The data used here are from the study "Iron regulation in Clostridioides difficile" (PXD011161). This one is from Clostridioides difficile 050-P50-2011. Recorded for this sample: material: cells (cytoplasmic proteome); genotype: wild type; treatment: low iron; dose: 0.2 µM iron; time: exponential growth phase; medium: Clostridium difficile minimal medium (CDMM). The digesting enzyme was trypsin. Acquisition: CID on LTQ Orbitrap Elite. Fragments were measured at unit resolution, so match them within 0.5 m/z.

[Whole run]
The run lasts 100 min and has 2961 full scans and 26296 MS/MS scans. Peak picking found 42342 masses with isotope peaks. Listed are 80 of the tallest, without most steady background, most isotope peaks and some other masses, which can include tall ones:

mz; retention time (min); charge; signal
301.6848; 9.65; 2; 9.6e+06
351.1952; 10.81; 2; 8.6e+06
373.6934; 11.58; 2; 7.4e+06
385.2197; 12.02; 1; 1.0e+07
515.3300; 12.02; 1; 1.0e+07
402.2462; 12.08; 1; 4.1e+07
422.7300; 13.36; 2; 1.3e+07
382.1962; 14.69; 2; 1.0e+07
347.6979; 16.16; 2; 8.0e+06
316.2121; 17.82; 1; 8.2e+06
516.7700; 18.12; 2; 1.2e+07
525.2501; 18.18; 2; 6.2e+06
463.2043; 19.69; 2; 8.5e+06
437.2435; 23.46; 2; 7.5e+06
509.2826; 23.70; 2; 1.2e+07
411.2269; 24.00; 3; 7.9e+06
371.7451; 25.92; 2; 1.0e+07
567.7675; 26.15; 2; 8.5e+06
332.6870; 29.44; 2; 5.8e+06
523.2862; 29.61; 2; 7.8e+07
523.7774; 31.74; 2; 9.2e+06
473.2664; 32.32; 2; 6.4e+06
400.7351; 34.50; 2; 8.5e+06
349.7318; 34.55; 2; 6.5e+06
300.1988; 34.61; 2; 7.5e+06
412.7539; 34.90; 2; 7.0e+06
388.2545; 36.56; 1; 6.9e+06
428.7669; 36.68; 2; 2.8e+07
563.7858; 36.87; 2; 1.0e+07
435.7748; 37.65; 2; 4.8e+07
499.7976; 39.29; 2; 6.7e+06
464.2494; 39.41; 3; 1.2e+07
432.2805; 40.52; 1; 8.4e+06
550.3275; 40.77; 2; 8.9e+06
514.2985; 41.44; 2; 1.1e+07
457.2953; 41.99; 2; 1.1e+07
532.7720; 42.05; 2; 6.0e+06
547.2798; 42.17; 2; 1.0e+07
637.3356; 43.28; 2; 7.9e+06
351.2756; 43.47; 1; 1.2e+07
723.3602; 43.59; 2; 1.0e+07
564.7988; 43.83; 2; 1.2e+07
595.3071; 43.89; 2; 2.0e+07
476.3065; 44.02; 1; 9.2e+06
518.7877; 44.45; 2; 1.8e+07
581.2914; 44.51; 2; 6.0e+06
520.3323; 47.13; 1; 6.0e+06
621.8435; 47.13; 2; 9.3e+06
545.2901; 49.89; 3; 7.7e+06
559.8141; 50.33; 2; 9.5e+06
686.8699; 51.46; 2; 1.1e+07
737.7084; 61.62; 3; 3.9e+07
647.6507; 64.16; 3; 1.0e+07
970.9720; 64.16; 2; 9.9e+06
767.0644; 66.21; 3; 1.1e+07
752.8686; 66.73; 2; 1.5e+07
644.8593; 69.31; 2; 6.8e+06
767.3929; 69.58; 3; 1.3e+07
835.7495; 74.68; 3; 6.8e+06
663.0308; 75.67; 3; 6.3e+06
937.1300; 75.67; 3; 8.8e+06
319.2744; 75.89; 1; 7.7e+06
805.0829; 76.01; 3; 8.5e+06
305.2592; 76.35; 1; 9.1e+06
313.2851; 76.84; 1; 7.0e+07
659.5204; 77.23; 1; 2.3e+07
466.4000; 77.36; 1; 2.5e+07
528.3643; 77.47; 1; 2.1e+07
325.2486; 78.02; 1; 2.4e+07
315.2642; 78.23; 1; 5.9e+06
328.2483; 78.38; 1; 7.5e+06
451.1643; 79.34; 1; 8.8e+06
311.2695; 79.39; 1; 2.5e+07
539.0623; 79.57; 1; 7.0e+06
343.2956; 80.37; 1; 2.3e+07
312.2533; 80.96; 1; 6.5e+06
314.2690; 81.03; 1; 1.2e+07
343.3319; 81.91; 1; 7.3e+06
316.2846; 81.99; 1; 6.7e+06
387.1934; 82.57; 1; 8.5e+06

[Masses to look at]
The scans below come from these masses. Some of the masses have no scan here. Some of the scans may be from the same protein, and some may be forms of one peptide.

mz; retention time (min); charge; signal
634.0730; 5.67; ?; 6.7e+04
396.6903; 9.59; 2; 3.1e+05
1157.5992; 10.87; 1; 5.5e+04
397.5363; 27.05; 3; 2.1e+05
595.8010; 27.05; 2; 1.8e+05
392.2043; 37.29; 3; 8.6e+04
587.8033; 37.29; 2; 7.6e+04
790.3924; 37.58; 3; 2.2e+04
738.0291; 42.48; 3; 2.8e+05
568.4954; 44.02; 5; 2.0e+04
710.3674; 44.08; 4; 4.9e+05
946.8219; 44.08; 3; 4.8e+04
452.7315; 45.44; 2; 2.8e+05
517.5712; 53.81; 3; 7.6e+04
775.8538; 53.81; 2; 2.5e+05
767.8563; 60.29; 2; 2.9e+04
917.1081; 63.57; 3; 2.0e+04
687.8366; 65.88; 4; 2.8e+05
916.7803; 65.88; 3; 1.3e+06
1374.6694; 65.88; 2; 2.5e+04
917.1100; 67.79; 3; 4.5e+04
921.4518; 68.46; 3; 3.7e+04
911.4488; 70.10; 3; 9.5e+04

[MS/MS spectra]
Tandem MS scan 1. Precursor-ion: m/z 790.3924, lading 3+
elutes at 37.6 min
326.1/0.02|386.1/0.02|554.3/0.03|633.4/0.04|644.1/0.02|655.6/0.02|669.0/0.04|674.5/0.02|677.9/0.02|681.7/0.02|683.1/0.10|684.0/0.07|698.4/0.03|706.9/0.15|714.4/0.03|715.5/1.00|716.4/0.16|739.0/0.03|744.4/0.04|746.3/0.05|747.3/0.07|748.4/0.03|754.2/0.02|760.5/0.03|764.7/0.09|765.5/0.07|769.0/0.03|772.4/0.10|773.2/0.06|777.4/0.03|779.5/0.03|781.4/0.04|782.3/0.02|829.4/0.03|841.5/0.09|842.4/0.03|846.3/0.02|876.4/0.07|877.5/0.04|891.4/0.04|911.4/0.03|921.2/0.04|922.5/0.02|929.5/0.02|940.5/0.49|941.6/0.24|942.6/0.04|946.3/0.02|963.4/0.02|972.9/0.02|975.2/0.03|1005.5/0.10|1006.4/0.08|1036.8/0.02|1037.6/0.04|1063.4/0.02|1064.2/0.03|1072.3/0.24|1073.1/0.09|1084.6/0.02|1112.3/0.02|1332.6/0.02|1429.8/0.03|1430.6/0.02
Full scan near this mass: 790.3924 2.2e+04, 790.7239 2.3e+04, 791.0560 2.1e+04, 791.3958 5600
Peptide: ILASNKDVVPNNVEENNEQDK
Estimated probability: 99%
Peak labels:
* 747.3 = y_6
* 876.4 = y_7
* 1005.5 = y_8
* 1332.6 = y_11
* 715.5 = y_12^2+
* 764.7 = y_13^2+
* 1072.3 = y_19^2+
* 841.5 = b_8
* 940.5 = b_9
* 1037.6 = b_10
* 683.1 = b_13^2+
* 714.4 = a_7
* 748.4 = y_6 isotope
* 842.4 = b_8 isotope
* 877.5 = y_7 isotope
* 941.6 = b_9 isotope
* 1006.4 = y_8 isotope

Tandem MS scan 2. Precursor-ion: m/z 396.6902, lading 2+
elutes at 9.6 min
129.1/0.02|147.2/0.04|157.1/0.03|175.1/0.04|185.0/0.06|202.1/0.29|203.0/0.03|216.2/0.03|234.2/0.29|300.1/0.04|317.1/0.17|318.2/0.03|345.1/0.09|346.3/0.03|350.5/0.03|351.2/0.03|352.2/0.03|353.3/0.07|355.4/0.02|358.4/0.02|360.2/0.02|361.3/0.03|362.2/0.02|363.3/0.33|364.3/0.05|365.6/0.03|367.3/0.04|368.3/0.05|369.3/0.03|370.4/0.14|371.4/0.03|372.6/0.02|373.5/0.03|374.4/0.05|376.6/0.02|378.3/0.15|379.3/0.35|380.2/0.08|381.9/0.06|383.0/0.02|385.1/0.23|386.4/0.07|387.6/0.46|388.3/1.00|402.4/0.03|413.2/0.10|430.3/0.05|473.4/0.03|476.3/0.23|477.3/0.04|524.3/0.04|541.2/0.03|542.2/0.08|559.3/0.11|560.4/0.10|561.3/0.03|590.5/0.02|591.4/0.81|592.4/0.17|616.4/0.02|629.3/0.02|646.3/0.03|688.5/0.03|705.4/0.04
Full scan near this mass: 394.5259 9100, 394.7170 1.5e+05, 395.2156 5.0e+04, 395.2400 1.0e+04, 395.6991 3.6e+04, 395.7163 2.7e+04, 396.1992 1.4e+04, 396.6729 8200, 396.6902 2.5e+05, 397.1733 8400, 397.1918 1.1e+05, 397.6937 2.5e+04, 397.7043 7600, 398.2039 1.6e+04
Peptide: SNDIESK
Estimated probability: 99%
Peak labels:
* 147.2 = y_1
* 234.2 = y_2
* 363.3 = y_3
* 476.3 = y_4
* 591.4 = y_5
* 705.4 = y_6
* 202.1 = b_2
* 317.1 = b_3
* 430.3 = b_4
* 559.3 = b_5
* 646.3 = b_6
* 129.1 = y_1-H2O
* 216.2 = y_2-H2O
* 345.1 = y_3-H2O
* 185.0 = b_2-NH3
* 300.1 = b_3-NH3
* 413.2 = b_4-NH3
* 541.2 = b_5-H2O
* 542.2 = b_5-NH3
* 629.3 = b_6-NH3
* 387.6 = p-H2O^2+
* 364.3 = y_3 isotope
* 477.3 = y_4 isotope
* 592.4 = y_5 isotope

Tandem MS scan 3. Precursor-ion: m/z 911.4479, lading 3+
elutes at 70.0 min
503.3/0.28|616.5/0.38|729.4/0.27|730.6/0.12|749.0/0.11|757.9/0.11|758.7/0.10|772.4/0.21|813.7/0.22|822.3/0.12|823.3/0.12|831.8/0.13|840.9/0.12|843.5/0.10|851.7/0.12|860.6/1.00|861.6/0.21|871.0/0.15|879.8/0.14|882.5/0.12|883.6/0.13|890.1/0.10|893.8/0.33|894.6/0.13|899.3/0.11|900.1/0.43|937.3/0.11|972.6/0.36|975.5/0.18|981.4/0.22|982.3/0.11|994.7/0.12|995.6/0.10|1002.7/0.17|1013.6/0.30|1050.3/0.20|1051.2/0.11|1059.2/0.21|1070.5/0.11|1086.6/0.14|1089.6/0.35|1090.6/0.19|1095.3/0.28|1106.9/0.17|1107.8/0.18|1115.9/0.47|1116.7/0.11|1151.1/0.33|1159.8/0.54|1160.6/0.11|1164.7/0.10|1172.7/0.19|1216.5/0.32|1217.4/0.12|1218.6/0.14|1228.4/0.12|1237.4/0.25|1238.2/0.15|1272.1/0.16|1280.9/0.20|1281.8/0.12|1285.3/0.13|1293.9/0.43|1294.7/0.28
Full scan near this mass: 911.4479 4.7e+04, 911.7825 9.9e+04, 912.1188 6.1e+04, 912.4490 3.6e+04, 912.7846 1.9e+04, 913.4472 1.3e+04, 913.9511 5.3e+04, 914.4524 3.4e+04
Peptide: ATEIEDLQLGKDNSENDMLLNEIK
Estimated probability: 99%
Peak labels:
* 503.3 = y_4
* 616.5 = y_5
* 729.4 = y_6
* 975.5 = y_8
* 1089.6 = y_9
* 1218.6 = y_10
* 1095.3 = y_19^2+
* 1159.8 = y_20^2+
* 1216.5 = y_21^2+
* 1280.9 = y_22^2+
* 772.4 = b_7
* 1013.6 = b_9
* 1070.5 = b_10
* 757.9 = b_14^2+
* 937.3 = b_17^2+
* 1002.7 = b_18^2+
* 1059.2 = b_19^2+
* 1115.9 = b_20^2+
* 1172.7 = b_21^2+
* 1237.4 = b_22^2+
* 1293.9 = b_23^2+
* 843.5 = y_7-NH3
* 749.0 = b_14-H2O^2+
* 860.6 = y_15^2+ or y_7
* 730.6 = y_6 isotope
* 1090.6 = y_9 isotope

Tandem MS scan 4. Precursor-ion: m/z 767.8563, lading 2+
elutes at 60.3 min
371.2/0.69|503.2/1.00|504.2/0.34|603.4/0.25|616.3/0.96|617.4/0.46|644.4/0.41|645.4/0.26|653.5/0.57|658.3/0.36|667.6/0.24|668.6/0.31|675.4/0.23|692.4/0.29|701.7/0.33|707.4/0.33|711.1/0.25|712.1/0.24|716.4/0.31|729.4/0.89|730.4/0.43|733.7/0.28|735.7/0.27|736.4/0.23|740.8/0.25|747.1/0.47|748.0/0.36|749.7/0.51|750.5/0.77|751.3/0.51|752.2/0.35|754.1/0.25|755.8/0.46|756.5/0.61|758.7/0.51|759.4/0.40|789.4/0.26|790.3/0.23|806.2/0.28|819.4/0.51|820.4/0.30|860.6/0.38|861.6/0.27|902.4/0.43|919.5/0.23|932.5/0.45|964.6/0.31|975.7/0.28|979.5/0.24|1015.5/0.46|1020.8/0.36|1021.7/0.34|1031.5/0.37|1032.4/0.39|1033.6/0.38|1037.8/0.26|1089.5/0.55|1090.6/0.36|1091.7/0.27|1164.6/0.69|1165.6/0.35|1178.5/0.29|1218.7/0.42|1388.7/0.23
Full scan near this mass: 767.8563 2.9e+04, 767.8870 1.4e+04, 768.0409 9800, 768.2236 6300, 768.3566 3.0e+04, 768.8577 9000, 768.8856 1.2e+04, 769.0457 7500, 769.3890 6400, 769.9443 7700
Against scan 3, this peptide measures about 1197.62 Da lighter. Shared peaks include that scan's y_4, y_5, y_6, y_8, y_9 and y_10.
Peptide: DNSENDMLLNEIK
Estimated probability: 99%
Peak labels:
* 503.2 = y_4
* 616.3 = y_5
* 729.4 = y_6
* 860.6 = y_7
* 975.7 = y_8
* 1089.5 = y_9
* 1218.7 = y_10
* 653.5 = y_11^2+
* 806.2 = b_7
* 1032.4 = b_9
* 1388.7 = b_12
* 758.7 = p-H2O^2+
* 504.2 = y_4 isotope
* 617.4 = y_5 isotope
* 730.4 = y_6 isotope
* 1090.6 = y_9 isotope

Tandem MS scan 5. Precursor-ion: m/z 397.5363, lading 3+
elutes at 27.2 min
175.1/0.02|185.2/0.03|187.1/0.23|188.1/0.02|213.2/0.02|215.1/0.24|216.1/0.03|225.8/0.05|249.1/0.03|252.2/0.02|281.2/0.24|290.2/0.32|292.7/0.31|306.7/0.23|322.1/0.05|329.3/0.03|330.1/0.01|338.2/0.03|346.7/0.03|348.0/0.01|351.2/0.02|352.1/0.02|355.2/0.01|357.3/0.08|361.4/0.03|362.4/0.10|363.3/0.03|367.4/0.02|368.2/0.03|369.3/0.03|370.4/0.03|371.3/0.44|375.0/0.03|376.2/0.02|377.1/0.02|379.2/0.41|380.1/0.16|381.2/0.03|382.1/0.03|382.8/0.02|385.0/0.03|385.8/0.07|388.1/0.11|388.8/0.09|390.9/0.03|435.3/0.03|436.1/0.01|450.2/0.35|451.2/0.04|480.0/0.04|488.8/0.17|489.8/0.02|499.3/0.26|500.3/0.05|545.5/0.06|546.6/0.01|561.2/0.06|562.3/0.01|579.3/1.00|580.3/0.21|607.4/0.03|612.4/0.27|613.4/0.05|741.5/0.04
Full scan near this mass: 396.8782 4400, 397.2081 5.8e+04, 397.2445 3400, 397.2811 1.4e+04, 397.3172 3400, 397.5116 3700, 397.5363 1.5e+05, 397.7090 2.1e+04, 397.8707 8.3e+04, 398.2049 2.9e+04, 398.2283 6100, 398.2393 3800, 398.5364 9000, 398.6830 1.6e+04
Peptide: NRDLIEGAM[Oxidation]R
Estimated probability: 99%
Peak labels:
* 450.2 = y_4
* 579.3 = y_5
* 290.2 = y_5^2+
* 346.7 = y_6^2+
* 499.3 = b_4
* 612.4 = b_5
* 306.7 = b_5^2+
* 741.5 = b_6
* 371.3 = b_6^2+
* 435.3 = b_8^2+
* 561.2 = y_5-H2O
* 281.2 = y_5-H2O^2+
* 368.2 = b_3-H2O
* 362.4 = b_6-H2O^2+
* 451.2 = y_4 isotope
* 500.3 = b_4 isotope
* 562.3 = y_5-H2O isotope
* 580.3 = y_5 isotope
* 613.4 = b_5 isotope

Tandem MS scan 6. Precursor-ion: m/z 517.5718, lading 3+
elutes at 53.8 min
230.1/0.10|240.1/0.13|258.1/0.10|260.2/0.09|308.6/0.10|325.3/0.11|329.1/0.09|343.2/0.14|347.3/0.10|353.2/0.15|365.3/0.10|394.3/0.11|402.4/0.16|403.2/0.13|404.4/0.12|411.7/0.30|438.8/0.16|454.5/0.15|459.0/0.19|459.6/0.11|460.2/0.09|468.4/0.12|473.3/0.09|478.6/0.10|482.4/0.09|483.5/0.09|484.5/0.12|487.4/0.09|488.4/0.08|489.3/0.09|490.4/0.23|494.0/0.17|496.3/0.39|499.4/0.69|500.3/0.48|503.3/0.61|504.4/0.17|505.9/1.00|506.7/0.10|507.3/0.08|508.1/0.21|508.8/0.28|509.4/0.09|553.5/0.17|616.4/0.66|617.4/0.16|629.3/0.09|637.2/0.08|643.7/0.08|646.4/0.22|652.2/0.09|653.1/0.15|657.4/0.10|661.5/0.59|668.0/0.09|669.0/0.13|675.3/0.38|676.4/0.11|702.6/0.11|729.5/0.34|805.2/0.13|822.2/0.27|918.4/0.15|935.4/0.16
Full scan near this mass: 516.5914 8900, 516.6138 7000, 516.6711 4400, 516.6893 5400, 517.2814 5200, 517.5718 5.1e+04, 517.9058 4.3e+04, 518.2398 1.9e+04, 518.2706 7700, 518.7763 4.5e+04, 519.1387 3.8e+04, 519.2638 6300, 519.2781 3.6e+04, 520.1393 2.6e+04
Against scan 4, this peptide measures about 16.00 Da heavier. Recurring here: scan 4's y_4, y_5 and y_6. Shifted by that mass, divided by the ion's charge: that scan's b_7 to 822.2, y_11^2+ to 661.5.
Peptide: DNSENDM[Oxidation]LLNEIK
Estimated probability: 99%
Peak labels:
* 260.2 = y_2
* 503.3 = y_4
* 616.4 = y_5
* 729.5 = y_6
* 365.3 = y_6^2+
* 438.8 = y_7^2+
* 496.3 = y_8^2+
* 553.5 = y_9^2+
* 661.5 = y_11^2+
* 230.1 = b_2
* 675.3 = b_6
* 822.2 = b_7
* 411.7 = b_7^2+
* 935.4 = b_8
* 468.4 = b_8^2+
* 646.4 = b_11^2+
* 637.2 = b_11-H2O^2+
* 504.4 = y_4 isotope
* 617.4 = y_5 isotope
* 676.4 = b_6 isotope

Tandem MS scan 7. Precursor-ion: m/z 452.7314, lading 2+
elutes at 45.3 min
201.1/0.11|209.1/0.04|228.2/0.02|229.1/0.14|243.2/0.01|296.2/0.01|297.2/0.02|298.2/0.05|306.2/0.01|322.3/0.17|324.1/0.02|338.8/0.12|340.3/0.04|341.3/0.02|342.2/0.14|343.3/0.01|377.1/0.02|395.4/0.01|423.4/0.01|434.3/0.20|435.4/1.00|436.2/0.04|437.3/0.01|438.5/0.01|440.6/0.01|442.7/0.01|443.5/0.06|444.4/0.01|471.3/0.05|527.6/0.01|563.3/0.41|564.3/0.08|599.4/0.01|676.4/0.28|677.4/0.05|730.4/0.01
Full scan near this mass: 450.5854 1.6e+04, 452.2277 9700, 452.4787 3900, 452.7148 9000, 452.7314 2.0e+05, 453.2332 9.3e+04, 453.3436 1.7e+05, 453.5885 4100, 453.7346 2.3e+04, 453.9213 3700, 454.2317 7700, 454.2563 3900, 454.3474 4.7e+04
Peptide: DLIEGAMR
Estimated probability: 99%
Peak labels:
* 434.3 = y_4
* 563.3 = y_5
* 676.4 = y_6
* 338.8 = y_6^2+
* 229.1 = b_2
* 342.2 = b_3
* 471.3 = b_4
* 599.4 = b_6
* 730.4 = b_7
* 201.1 = a_2
* 564.3 = y_5 isotope
* 677.4 = y_6 isotope

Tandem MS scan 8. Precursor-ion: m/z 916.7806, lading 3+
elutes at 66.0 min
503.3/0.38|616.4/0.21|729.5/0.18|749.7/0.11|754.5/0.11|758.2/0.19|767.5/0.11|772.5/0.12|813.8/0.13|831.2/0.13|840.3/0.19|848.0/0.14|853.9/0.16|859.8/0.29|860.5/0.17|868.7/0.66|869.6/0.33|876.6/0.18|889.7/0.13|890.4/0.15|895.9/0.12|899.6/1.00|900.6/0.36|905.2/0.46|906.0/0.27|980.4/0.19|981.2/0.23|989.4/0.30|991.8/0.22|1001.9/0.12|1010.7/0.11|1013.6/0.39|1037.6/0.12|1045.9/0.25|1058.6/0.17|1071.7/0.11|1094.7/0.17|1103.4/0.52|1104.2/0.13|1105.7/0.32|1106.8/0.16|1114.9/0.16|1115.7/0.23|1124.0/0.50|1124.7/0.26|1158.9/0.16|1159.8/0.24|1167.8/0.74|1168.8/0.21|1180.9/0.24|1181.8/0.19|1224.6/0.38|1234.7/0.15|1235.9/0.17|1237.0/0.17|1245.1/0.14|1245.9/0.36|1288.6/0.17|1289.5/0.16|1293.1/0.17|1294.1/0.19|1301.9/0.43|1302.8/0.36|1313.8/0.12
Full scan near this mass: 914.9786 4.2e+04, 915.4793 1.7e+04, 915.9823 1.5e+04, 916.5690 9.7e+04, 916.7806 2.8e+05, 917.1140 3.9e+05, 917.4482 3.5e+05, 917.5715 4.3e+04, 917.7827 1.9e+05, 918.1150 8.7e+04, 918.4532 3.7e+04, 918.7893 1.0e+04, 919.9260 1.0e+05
Compared with scan 3, the neutral mass is about 16.00 Da heavier. The peaks in common include that scan's b_7, b_9, b_14^2+, y_4, y_5 and y_6. Shifted by that mass, divided by the ion's charge: that scan's b_18^2+ to 1010.7, b_20^2+ to 1124.0, b_21^2+ to 1180.9, b_23^2+ to 1301.9, y_9 to 1105.7.
Peptide: ATEIEDLQLGKDNSENDM[Oxidation]LLNEIK
Estimated probability: 99%
Peak labels:
* 503.3 = y_4
* 616.4 = y_5
* 729.5 = y_6
* 876.6 = y_7
* 1105.7 = y_9
* 1234.7 = y_10
* 840.3 = y_14^2+
* 868.7 = y_15^2+
* 989.4 = y_17^2+
* 1045.9 = y_18^2+
* 1103.4 = y_19^2+
* 1167.8 = y_20^2+
* 1224.6 = y_21^2+
* 772.5 = b_7
* 1013.6 = b_9
* 1313.8 = b_12
* 758.2 = b_14^2+
* 1010.7 = b_18^2+
* 1124.0 = b_20^2+
* 1180.9 = b_21^2+
* 1301.9 = b_23^2+
* 754.5 = b_7-H2O
* 1106.8 = y_9 isotope

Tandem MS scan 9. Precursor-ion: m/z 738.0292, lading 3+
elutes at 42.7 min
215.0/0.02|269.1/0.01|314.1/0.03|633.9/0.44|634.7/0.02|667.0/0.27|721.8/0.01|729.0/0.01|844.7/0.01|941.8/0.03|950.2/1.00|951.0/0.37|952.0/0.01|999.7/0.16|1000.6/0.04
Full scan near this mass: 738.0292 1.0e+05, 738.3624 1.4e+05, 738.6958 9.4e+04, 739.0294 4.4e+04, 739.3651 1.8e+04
Peptide: DVVPNNVEENNEQDKVEIK
Estimated probability: 60%
Peak labels:
* 950.2 = y_16^2+
* 633.9 = y_16^3+
* 999.7 = y_17^2+
* 667.0 = y_17^3+
* 215.0 = b_2
* 314.1 = b_3
* 941.8 = y_16-NH3^2+

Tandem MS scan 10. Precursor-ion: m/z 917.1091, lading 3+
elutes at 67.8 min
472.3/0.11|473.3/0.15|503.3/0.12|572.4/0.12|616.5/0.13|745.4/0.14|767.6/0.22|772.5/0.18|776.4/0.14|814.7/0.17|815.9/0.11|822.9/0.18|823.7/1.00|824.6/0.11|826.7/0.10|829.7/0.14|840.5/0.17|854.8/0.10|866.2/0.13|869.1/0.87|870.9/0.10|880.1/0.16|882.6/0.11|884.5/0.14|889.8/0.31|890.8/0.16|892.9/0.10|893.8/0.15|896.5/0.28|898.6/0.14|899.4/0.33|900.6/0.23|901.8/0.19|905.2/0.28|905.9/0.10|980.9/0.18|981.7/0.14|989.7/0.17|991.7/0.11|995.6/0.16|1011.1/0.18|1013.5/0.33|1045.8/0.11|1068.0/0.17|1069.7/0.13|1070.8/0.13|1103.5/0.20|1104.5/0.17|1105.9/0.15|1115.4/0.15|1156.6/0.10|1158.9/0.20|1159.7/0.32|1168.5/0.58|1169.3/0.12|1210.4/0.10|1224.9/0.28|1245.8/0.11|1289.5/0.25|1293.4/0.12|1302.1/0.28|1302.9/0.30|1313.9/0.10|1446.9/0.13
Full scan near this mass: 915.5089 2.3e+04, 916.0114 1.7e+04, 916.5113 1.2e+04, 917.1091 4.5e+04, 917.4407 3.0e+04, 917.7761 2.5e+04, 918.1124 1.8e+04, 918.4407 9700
Compared with scan 8, this peptide measures about 0.99 Da heavier. Recurring here: that scan's b_23^2+, y_4, y_5, y_14^2+, y_15^2+, y_17^2+, y_19^2+ and y_21^2+.
Peptide: ATEIEDLQLGKDN[Deamidated]SENDM[Oxidation]LLNEIK
Estimated probability: 90%
Alternatives: ATEIEDLQLGKDNSEN[Deamidated]DM[Oxidation]LLNEIK (5%)
Peak labels for the leading candidate:
* 503.3 = y_4
* 616.5 = y_5
* 991.7 = y_8
* 776.4 = y_13^2+
* 840.5 = y_14^2+
* 869.1 = y_15^2+
* 989.7 = y_17^2+
* 1103.5 = y_19^2+
* 1168.5 = y_20^2+
* 1224.9 = y_21^2+
* 1289.5 = y_22^2+
* 893.8 = y_23^3+
* 772.5 = b_7
* 1013.5 = b_9
* 1313.9 = b_12
* 822.9 = b_15^2+
* 880.1 = b_16^2+
* 1011.1 = b_18^2+
* 1245.8 = b_22^2+
* 1302.1 = b_23^2+
* 882.6 = b_8-H2O
* 995.6 = b_9-H2O
* 1293.4 = b_23-H2O^2+

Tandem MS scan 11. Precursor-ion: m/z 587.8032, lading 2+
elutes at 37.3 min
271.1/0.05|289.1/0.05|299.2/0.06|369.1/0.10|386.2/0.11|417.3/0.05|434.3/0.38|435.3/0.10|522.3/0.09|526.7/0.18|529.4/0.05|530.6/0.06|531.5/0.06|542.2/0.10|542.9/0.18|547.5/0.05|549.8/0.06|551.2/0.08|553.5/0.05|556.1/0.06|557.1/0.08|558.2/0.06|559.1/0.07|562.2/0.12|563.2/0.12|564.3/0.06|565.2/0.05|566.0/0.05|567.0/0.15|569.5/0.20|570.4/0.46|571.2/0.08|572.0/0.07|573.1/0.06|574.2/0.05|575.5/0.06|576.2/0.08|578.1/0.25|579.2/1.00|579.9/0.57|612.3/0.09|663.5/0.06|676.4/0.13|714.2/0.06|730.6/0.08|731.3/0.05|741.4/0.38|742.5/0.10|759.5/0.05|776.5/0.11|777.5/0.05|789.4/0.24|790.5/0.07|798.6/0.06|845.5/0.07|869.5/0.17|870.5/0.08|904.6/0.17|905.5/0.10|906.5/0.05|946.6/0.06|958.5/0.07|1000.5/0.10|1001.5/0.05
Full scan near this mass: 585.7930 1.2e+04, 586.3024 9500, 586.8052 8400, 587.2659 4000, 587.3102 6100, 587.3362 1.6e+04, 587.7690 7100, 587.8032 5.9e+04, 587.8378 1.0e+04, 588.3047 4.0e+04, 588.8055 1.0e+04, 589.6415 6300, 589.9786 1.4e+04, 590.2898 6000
Compared with scan 5, the neutral mass is about 16.00 Da lighter. Recurring here: that scan's b_5 and b_6. Moved by the same mass: that scan's y_4 to 434.3, y_5 to 563.2.
Peptide: NRDLIEGAMR
Estimated probability: 99%
Peak labels:
* 434.3 = y_4
* 563.2 = y_5
* 676.4 = y_6
* 789.4 = y_7
* 904.6 = y_8
* 271.1 = b_2
* 386.2 = b_3
* 612.3 = b_5
* 741.4 = b_6
* 798.6 = b_7
* 869.5 = b_8
* 1000.5 = b_9
* 289.1 = y_2-NH3
* 417.3 = y_4-NH3
* 369.1 = b_3-NH3
* 579.2 = p-H2O^2+
* 435.3 = y_4 isotope
* 742.5 = b_6 isotope
* 790.5 = y_7 isotope
* 870.5 = b_8 isotope
* 905.5 = y_8 isotope
* 1001.5 = b_9 isotope

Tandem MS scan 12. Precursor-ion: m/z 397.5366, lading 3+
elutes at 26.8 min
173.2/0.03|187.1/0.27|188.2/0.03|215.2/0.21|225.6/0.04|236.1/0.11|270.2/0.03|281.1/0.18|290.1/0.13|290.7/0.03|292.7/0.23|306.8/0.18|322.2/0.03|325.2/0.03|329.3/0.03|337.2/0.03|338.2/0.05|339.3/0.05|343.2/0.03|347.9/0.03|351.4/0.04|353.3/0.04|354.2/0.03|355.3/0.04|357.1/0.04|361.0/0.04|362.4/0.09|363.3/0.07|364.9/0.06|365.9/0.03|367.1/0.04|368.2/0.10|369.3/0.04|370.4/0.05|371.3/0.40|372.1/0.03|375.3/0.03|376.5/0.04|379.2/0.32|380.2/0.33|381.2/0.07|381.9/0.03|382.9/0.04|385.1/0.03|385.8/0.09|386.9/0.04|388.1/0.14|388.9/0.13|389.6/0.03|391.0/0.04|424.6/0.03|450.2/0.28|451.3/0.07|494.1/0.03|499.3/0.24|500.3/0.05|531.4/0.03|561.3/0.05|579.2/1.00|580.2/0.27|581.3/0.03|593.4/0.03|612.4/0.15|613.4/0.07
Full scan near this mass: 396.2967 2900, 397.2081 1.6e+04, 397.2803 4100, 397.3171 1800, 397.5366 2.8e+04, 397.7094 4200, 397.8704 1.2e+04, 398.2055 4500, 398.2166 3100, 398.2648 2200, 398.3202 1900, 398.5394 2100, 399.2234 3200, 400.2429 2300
The same precursor as scan 5 and at about the same time. The peaks in common include scan 5's b_4, b_5, b_5^2+, b_6^2+, y_4, y_5 and y_5^2+.
Peptide: NRDLIEGAM[Oxidation]R
Estimated probability: 98%
Peak labels:
* 322.2 = y_2
* 450.2 = y_4
* 579.2 = y_5
* 290.1 = y_5^2+
* 499.3 = b_4
* 612.4 = b_5
* 306.8 = b_5^2+
* 371.3 = b_6^2+
* 281.1 = y_5-H2O^2+
* 368.2 = b_3-H2O
* 362.4 = b_6-H2O^2+
* 369.3 = b_3-H2O isotope
* 451.3 = y_4 isotope
* 500.3 = b_4 isotope
* 580.2 = y_5 isotope
* 613.4 = b_5 isotope

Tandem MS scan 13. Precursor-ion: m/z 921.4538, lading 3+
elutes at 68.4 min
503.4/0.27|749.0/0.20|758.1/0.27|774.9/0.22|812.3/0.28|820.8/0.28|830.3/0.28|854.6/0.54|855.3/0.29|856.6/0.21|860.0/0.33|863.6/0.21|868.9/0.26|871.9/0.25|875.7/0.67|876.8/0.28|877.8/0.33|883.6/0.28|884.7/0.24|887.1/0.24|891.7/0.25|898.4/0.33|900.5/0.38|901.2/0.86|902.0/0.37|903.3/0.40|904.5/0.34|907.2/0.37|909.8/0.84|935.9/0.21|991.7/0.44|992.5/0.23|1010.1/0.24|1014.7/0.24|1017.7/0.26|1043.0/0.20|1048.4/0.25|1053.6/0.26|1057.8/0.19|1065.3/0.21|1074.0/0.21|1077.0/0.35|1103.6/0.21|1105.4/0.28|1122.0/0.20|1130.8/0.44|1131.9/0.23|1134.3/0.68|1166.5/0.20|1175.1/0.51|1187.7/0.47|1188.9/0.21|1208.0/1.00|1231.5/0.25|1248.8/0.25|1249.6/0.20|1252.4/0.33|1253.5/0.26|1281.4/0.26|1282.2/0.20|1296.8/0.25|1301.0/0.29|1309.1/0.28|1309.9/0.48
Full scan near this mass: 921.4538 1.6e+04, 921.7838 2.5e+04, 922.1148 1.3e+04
Compared with scan 8, the neutral mass is about 14.02 Da heavier. Shared peaks include that scan's b_14^2+, y_4 and y_9. Shifted by that mass, divided by the ion's charge: that scan's b_18^2+ to 1017.7, b_20^2+ to 1130.8, b_21^2+ to 1187.7, b_23^2+ to 1309.1, y_10 to 1248.8.
Peptide: ATEIEDLQLGKDNSE[Methyl]NDM[Oxidation]LLNEIK
Estimated probability: 80%
Peak labels:
* 503.4 = y_4
* 991.7 = y_8
* 1105.4 = y_9
* 1248.8 = y_10
* 875.7 = y_15^2+
* 1175.1 = y_20^2+
* 900.5 = b_8
* 758.1 = b_14^2+
* 1017.7 = b_18^2+
* 1074.0 = b_19^2+
* 1130.8 = b_20^2+
* 1187.7 = b_21^2+
* 1252.4 = b_22^2+
* 1309.1 = b_23^2+
* 749.0 = b_14-H2O^2+
* 1231.5 = y_21^2+ or y_10-NH3
* 992.5 = y_8 isotope
* 1249.6 = y_10 isotope

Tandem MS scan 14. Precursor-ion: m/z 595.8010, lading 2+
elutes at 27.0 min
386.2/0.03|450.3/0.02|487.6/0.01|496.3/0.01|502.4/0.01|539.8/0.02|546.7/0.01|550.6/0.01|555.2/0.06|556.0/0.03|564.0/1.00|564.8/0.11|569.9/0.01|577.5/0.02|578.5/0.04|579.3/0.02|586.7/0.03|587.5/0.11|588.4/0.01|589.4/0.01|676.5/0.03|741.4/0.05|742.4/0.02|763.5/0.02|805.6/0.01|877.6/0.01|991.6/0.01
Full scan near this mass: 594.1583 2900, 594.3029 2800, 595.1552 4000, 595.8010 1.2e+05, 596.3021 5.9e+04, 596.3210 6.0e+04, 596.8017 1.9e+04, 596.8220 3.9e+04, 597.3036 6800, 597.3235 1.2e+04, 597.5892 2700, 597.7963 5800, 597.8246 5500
Relative to scan 11, this peptide measures about 16.00 Da heavier. Recurring here: scan 11's b_3 and b_6. Shifted by that mass: scan 11's y_4 to 450.3.
Peptide: NRDLIEGAM[Oxidation]R
Estimated probability: 90%
Peak labels:
* 450.3 = y_4
* 386.2 = b_3
* 741.4 = b_6
* 587.5 = p-NH3^2+
* 742.4 = b_6 isotope

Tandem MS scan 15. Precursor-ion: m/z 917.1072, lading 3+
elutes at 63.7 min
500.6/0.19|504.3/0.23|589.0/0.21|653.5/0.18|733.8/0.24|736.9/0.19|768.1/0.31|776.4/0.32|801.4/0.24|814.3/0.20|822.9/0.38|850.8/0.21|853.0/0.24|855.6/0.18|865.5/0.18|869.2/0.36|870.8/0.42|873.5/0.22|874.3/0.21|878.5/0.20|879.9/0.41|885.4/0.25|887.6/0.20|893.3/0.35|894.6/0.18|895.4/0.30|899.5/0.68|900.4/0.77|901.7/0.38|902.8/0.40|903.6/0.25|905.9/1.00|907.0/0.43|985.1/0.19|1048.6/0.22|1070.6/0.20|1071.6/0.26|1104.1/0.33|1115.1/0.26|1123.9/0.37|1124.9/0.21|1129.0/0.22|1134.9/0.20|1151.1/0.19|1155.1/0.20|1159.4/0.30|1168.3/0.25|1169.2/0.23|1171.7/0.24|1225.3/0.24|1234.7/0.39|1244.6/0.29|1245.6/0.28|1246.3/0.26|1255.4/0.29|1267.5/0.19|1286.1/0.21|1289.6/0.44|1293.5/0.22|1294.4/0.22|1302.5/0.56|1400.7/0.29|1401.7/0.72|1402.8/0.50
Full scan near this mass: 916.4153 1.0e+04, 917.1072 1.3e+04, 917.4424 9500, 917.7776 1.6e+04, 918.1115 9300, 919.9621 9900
The same precursor as scan 10, but 4 min earlier. Recurring here: scan 10's b_15^2+, b_16^2+, b_23^2+, y_13^2+, y_15^2+, y_20^2+ and y_22^2+.
Peptide: ATEIEDLQLGKDN[Deamidated]SENDM[Oxidation]LLNEIK
Estimated probability: 80%
Alternatives: ATEIEDLQLGKDNSEN[Deamidated]DM[Oxidation]LLNEIK (5%)
Peak labels for the leading candidate:
* 1234.7 = y_10
* 776.4 = y_13^2+
* 869.2 = y_15^2+
* 1168.3 = y_20^2+
* 1289.6 = y_22^2+
* 900.4 = b_8
* 1070.6 = b_10
* 822.9 = b_15^2+
* 879.9 = b_16^2+
* 1123.9 = b_20^2+
* 1302.5 = b_23^2+
* 1115.1 = b_20-H2O^2+

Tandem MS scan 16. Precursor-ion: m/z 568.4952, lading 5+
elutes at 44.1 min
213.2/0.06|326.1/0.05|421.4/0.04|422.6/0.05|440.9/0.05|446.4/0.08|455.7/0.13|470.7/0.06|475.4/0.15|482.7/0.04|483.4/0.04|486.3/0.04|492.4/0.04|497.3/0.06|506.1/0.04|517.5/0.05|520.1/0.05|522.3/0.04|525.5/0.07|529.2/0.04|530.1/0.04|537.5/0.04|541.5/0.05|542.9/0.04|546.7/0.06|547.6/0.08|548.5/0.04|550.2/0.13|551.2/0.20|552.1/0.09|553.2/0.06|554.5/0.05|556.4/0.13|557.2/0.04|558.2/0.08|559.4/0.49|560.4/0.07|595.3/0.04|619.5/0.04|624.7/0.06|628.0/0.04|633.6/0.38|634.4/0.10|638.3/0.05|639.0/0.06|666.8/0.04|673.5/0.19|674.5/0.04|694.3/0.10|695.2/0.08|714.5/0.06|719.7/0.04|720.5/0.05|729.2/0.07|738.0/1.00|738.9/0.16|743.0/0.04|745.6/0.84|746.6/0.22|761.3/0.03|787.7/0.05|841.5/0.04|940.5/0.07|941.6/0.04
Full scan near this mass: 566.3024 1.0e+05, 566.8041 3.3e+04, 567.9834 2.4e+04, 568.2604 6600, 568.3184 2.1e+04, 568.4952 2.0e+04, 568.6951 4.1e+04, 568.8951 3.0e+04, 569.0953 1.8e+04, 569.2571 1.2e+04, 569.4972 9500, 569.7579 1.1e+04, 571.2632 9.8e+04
Peptide: ILASNKDVVPNNVEENNEQDKVEIK
Estimated probability: 90%
Peak labels:
* 673.5 = y_11^2+
* 738.0 = y_12^2+
* 940.5 = b_9
* 633.6 = b_12^2+
* 941.6 = b_9 isotope

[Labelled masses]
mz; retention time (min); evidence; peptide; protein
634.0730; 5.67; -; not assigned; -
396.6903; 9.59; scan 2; SNDIESK; Sporulation protein (Q183F0)
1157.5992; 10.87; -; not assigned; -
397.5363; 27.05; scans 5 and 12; NRDLIEGAM[Oxidation]R; Sporulation protein (Q183F0)
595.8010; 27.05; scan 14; NRDLIEGAM[Oxidation]R; Sporulation protein (Q183F0)
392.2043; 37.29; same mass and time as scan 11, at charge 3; NRDLIEGAMR; Sporulation protein (Q183F0)
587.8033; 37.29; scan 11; NRDLIEGAMR; Sporulation protein (Q183F0)
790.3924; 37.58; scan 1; ILASNKDVVPNNVEENNEQDK; Sporulation protein (Q183F0)
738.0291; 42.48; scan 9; DVVPNNVEENNEQDKVEIK (uncertain); Sporulation protein (Q183F0), if the peptide is right
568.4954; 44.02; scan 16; ILASNKDVVPNNVEENNEQDKVEIK; Sporulation protein (Q183F0)
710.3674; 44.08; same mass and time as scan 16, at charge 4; ILASNKDVVPNNVEENNEQDKVEIK; Sporulation protein (Q183F0)
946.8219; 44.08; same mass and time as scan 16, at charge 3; ILASNKDVVPNNVEENNEQDKVEIK; Sporulation protein (Q183F0)
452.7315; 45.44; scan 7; DLIEGAMR; Sporulation protein (Q183F0)
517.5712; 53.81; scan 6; DNSENDM[Oxidation]LLNEIK; Sporulation protein (Q183F0)
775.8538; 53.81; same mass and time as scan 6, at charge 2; DNSENDM[Oxidation]LLNEIK; Sporulation protein (Q183F0)
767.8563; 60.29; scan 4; DNSENDMLLNEIK; Sporulation protein (Q183F0)
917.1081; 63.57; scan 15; ATEIEDLQLGKDN[Deamidated]SENDM[Oxidation]LLNEIK (site uncertain); Sporulation protein (Q183F0)
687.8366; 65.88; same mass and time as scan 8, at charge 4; ATEIEDLQLGKDNSENDM[Oxidation]LLNEIK; Sporulation protein (Q183F0)
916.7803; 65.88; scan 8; ATEIEDLQLGKDNSENDM[Oxidation]LLNEIK; Sporulation protein (Q183F0)
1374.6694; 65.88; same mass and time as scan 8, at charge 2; ATEIEDLQLGKDNSENDM[Oxidation]LLNEIK; Sporulation protein (Q183F0)
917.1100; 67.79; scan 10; ATEIEDLQLGKDN[Deamidated]SENDM[Oxidation]LLNEIK (site uncertain); Sporulation protein (Q183F0)
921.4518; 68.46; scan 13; ATEIEDLQLGKDNSE[Methyl]NDM[Oxidation]LLNEIK (uncertain); Sporulation protein (Q183F0), if the peptide is right
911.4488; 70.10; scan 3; ATEIEDLQLGKDNSENDMLLNEIK; Sporulation protein (Q183F0)

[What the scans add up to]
- Scans 1, 2, 3, 4, 5, 6, 7, 8, 10, 11, 12, 14, 15 and 16: 7 peptides of Sporulation protein (CD630_27170, Q183F0). These scans cover residues 190-238, 248-254 and 314-323 of its 847 residues. Scans 9 and 13 may belong here too.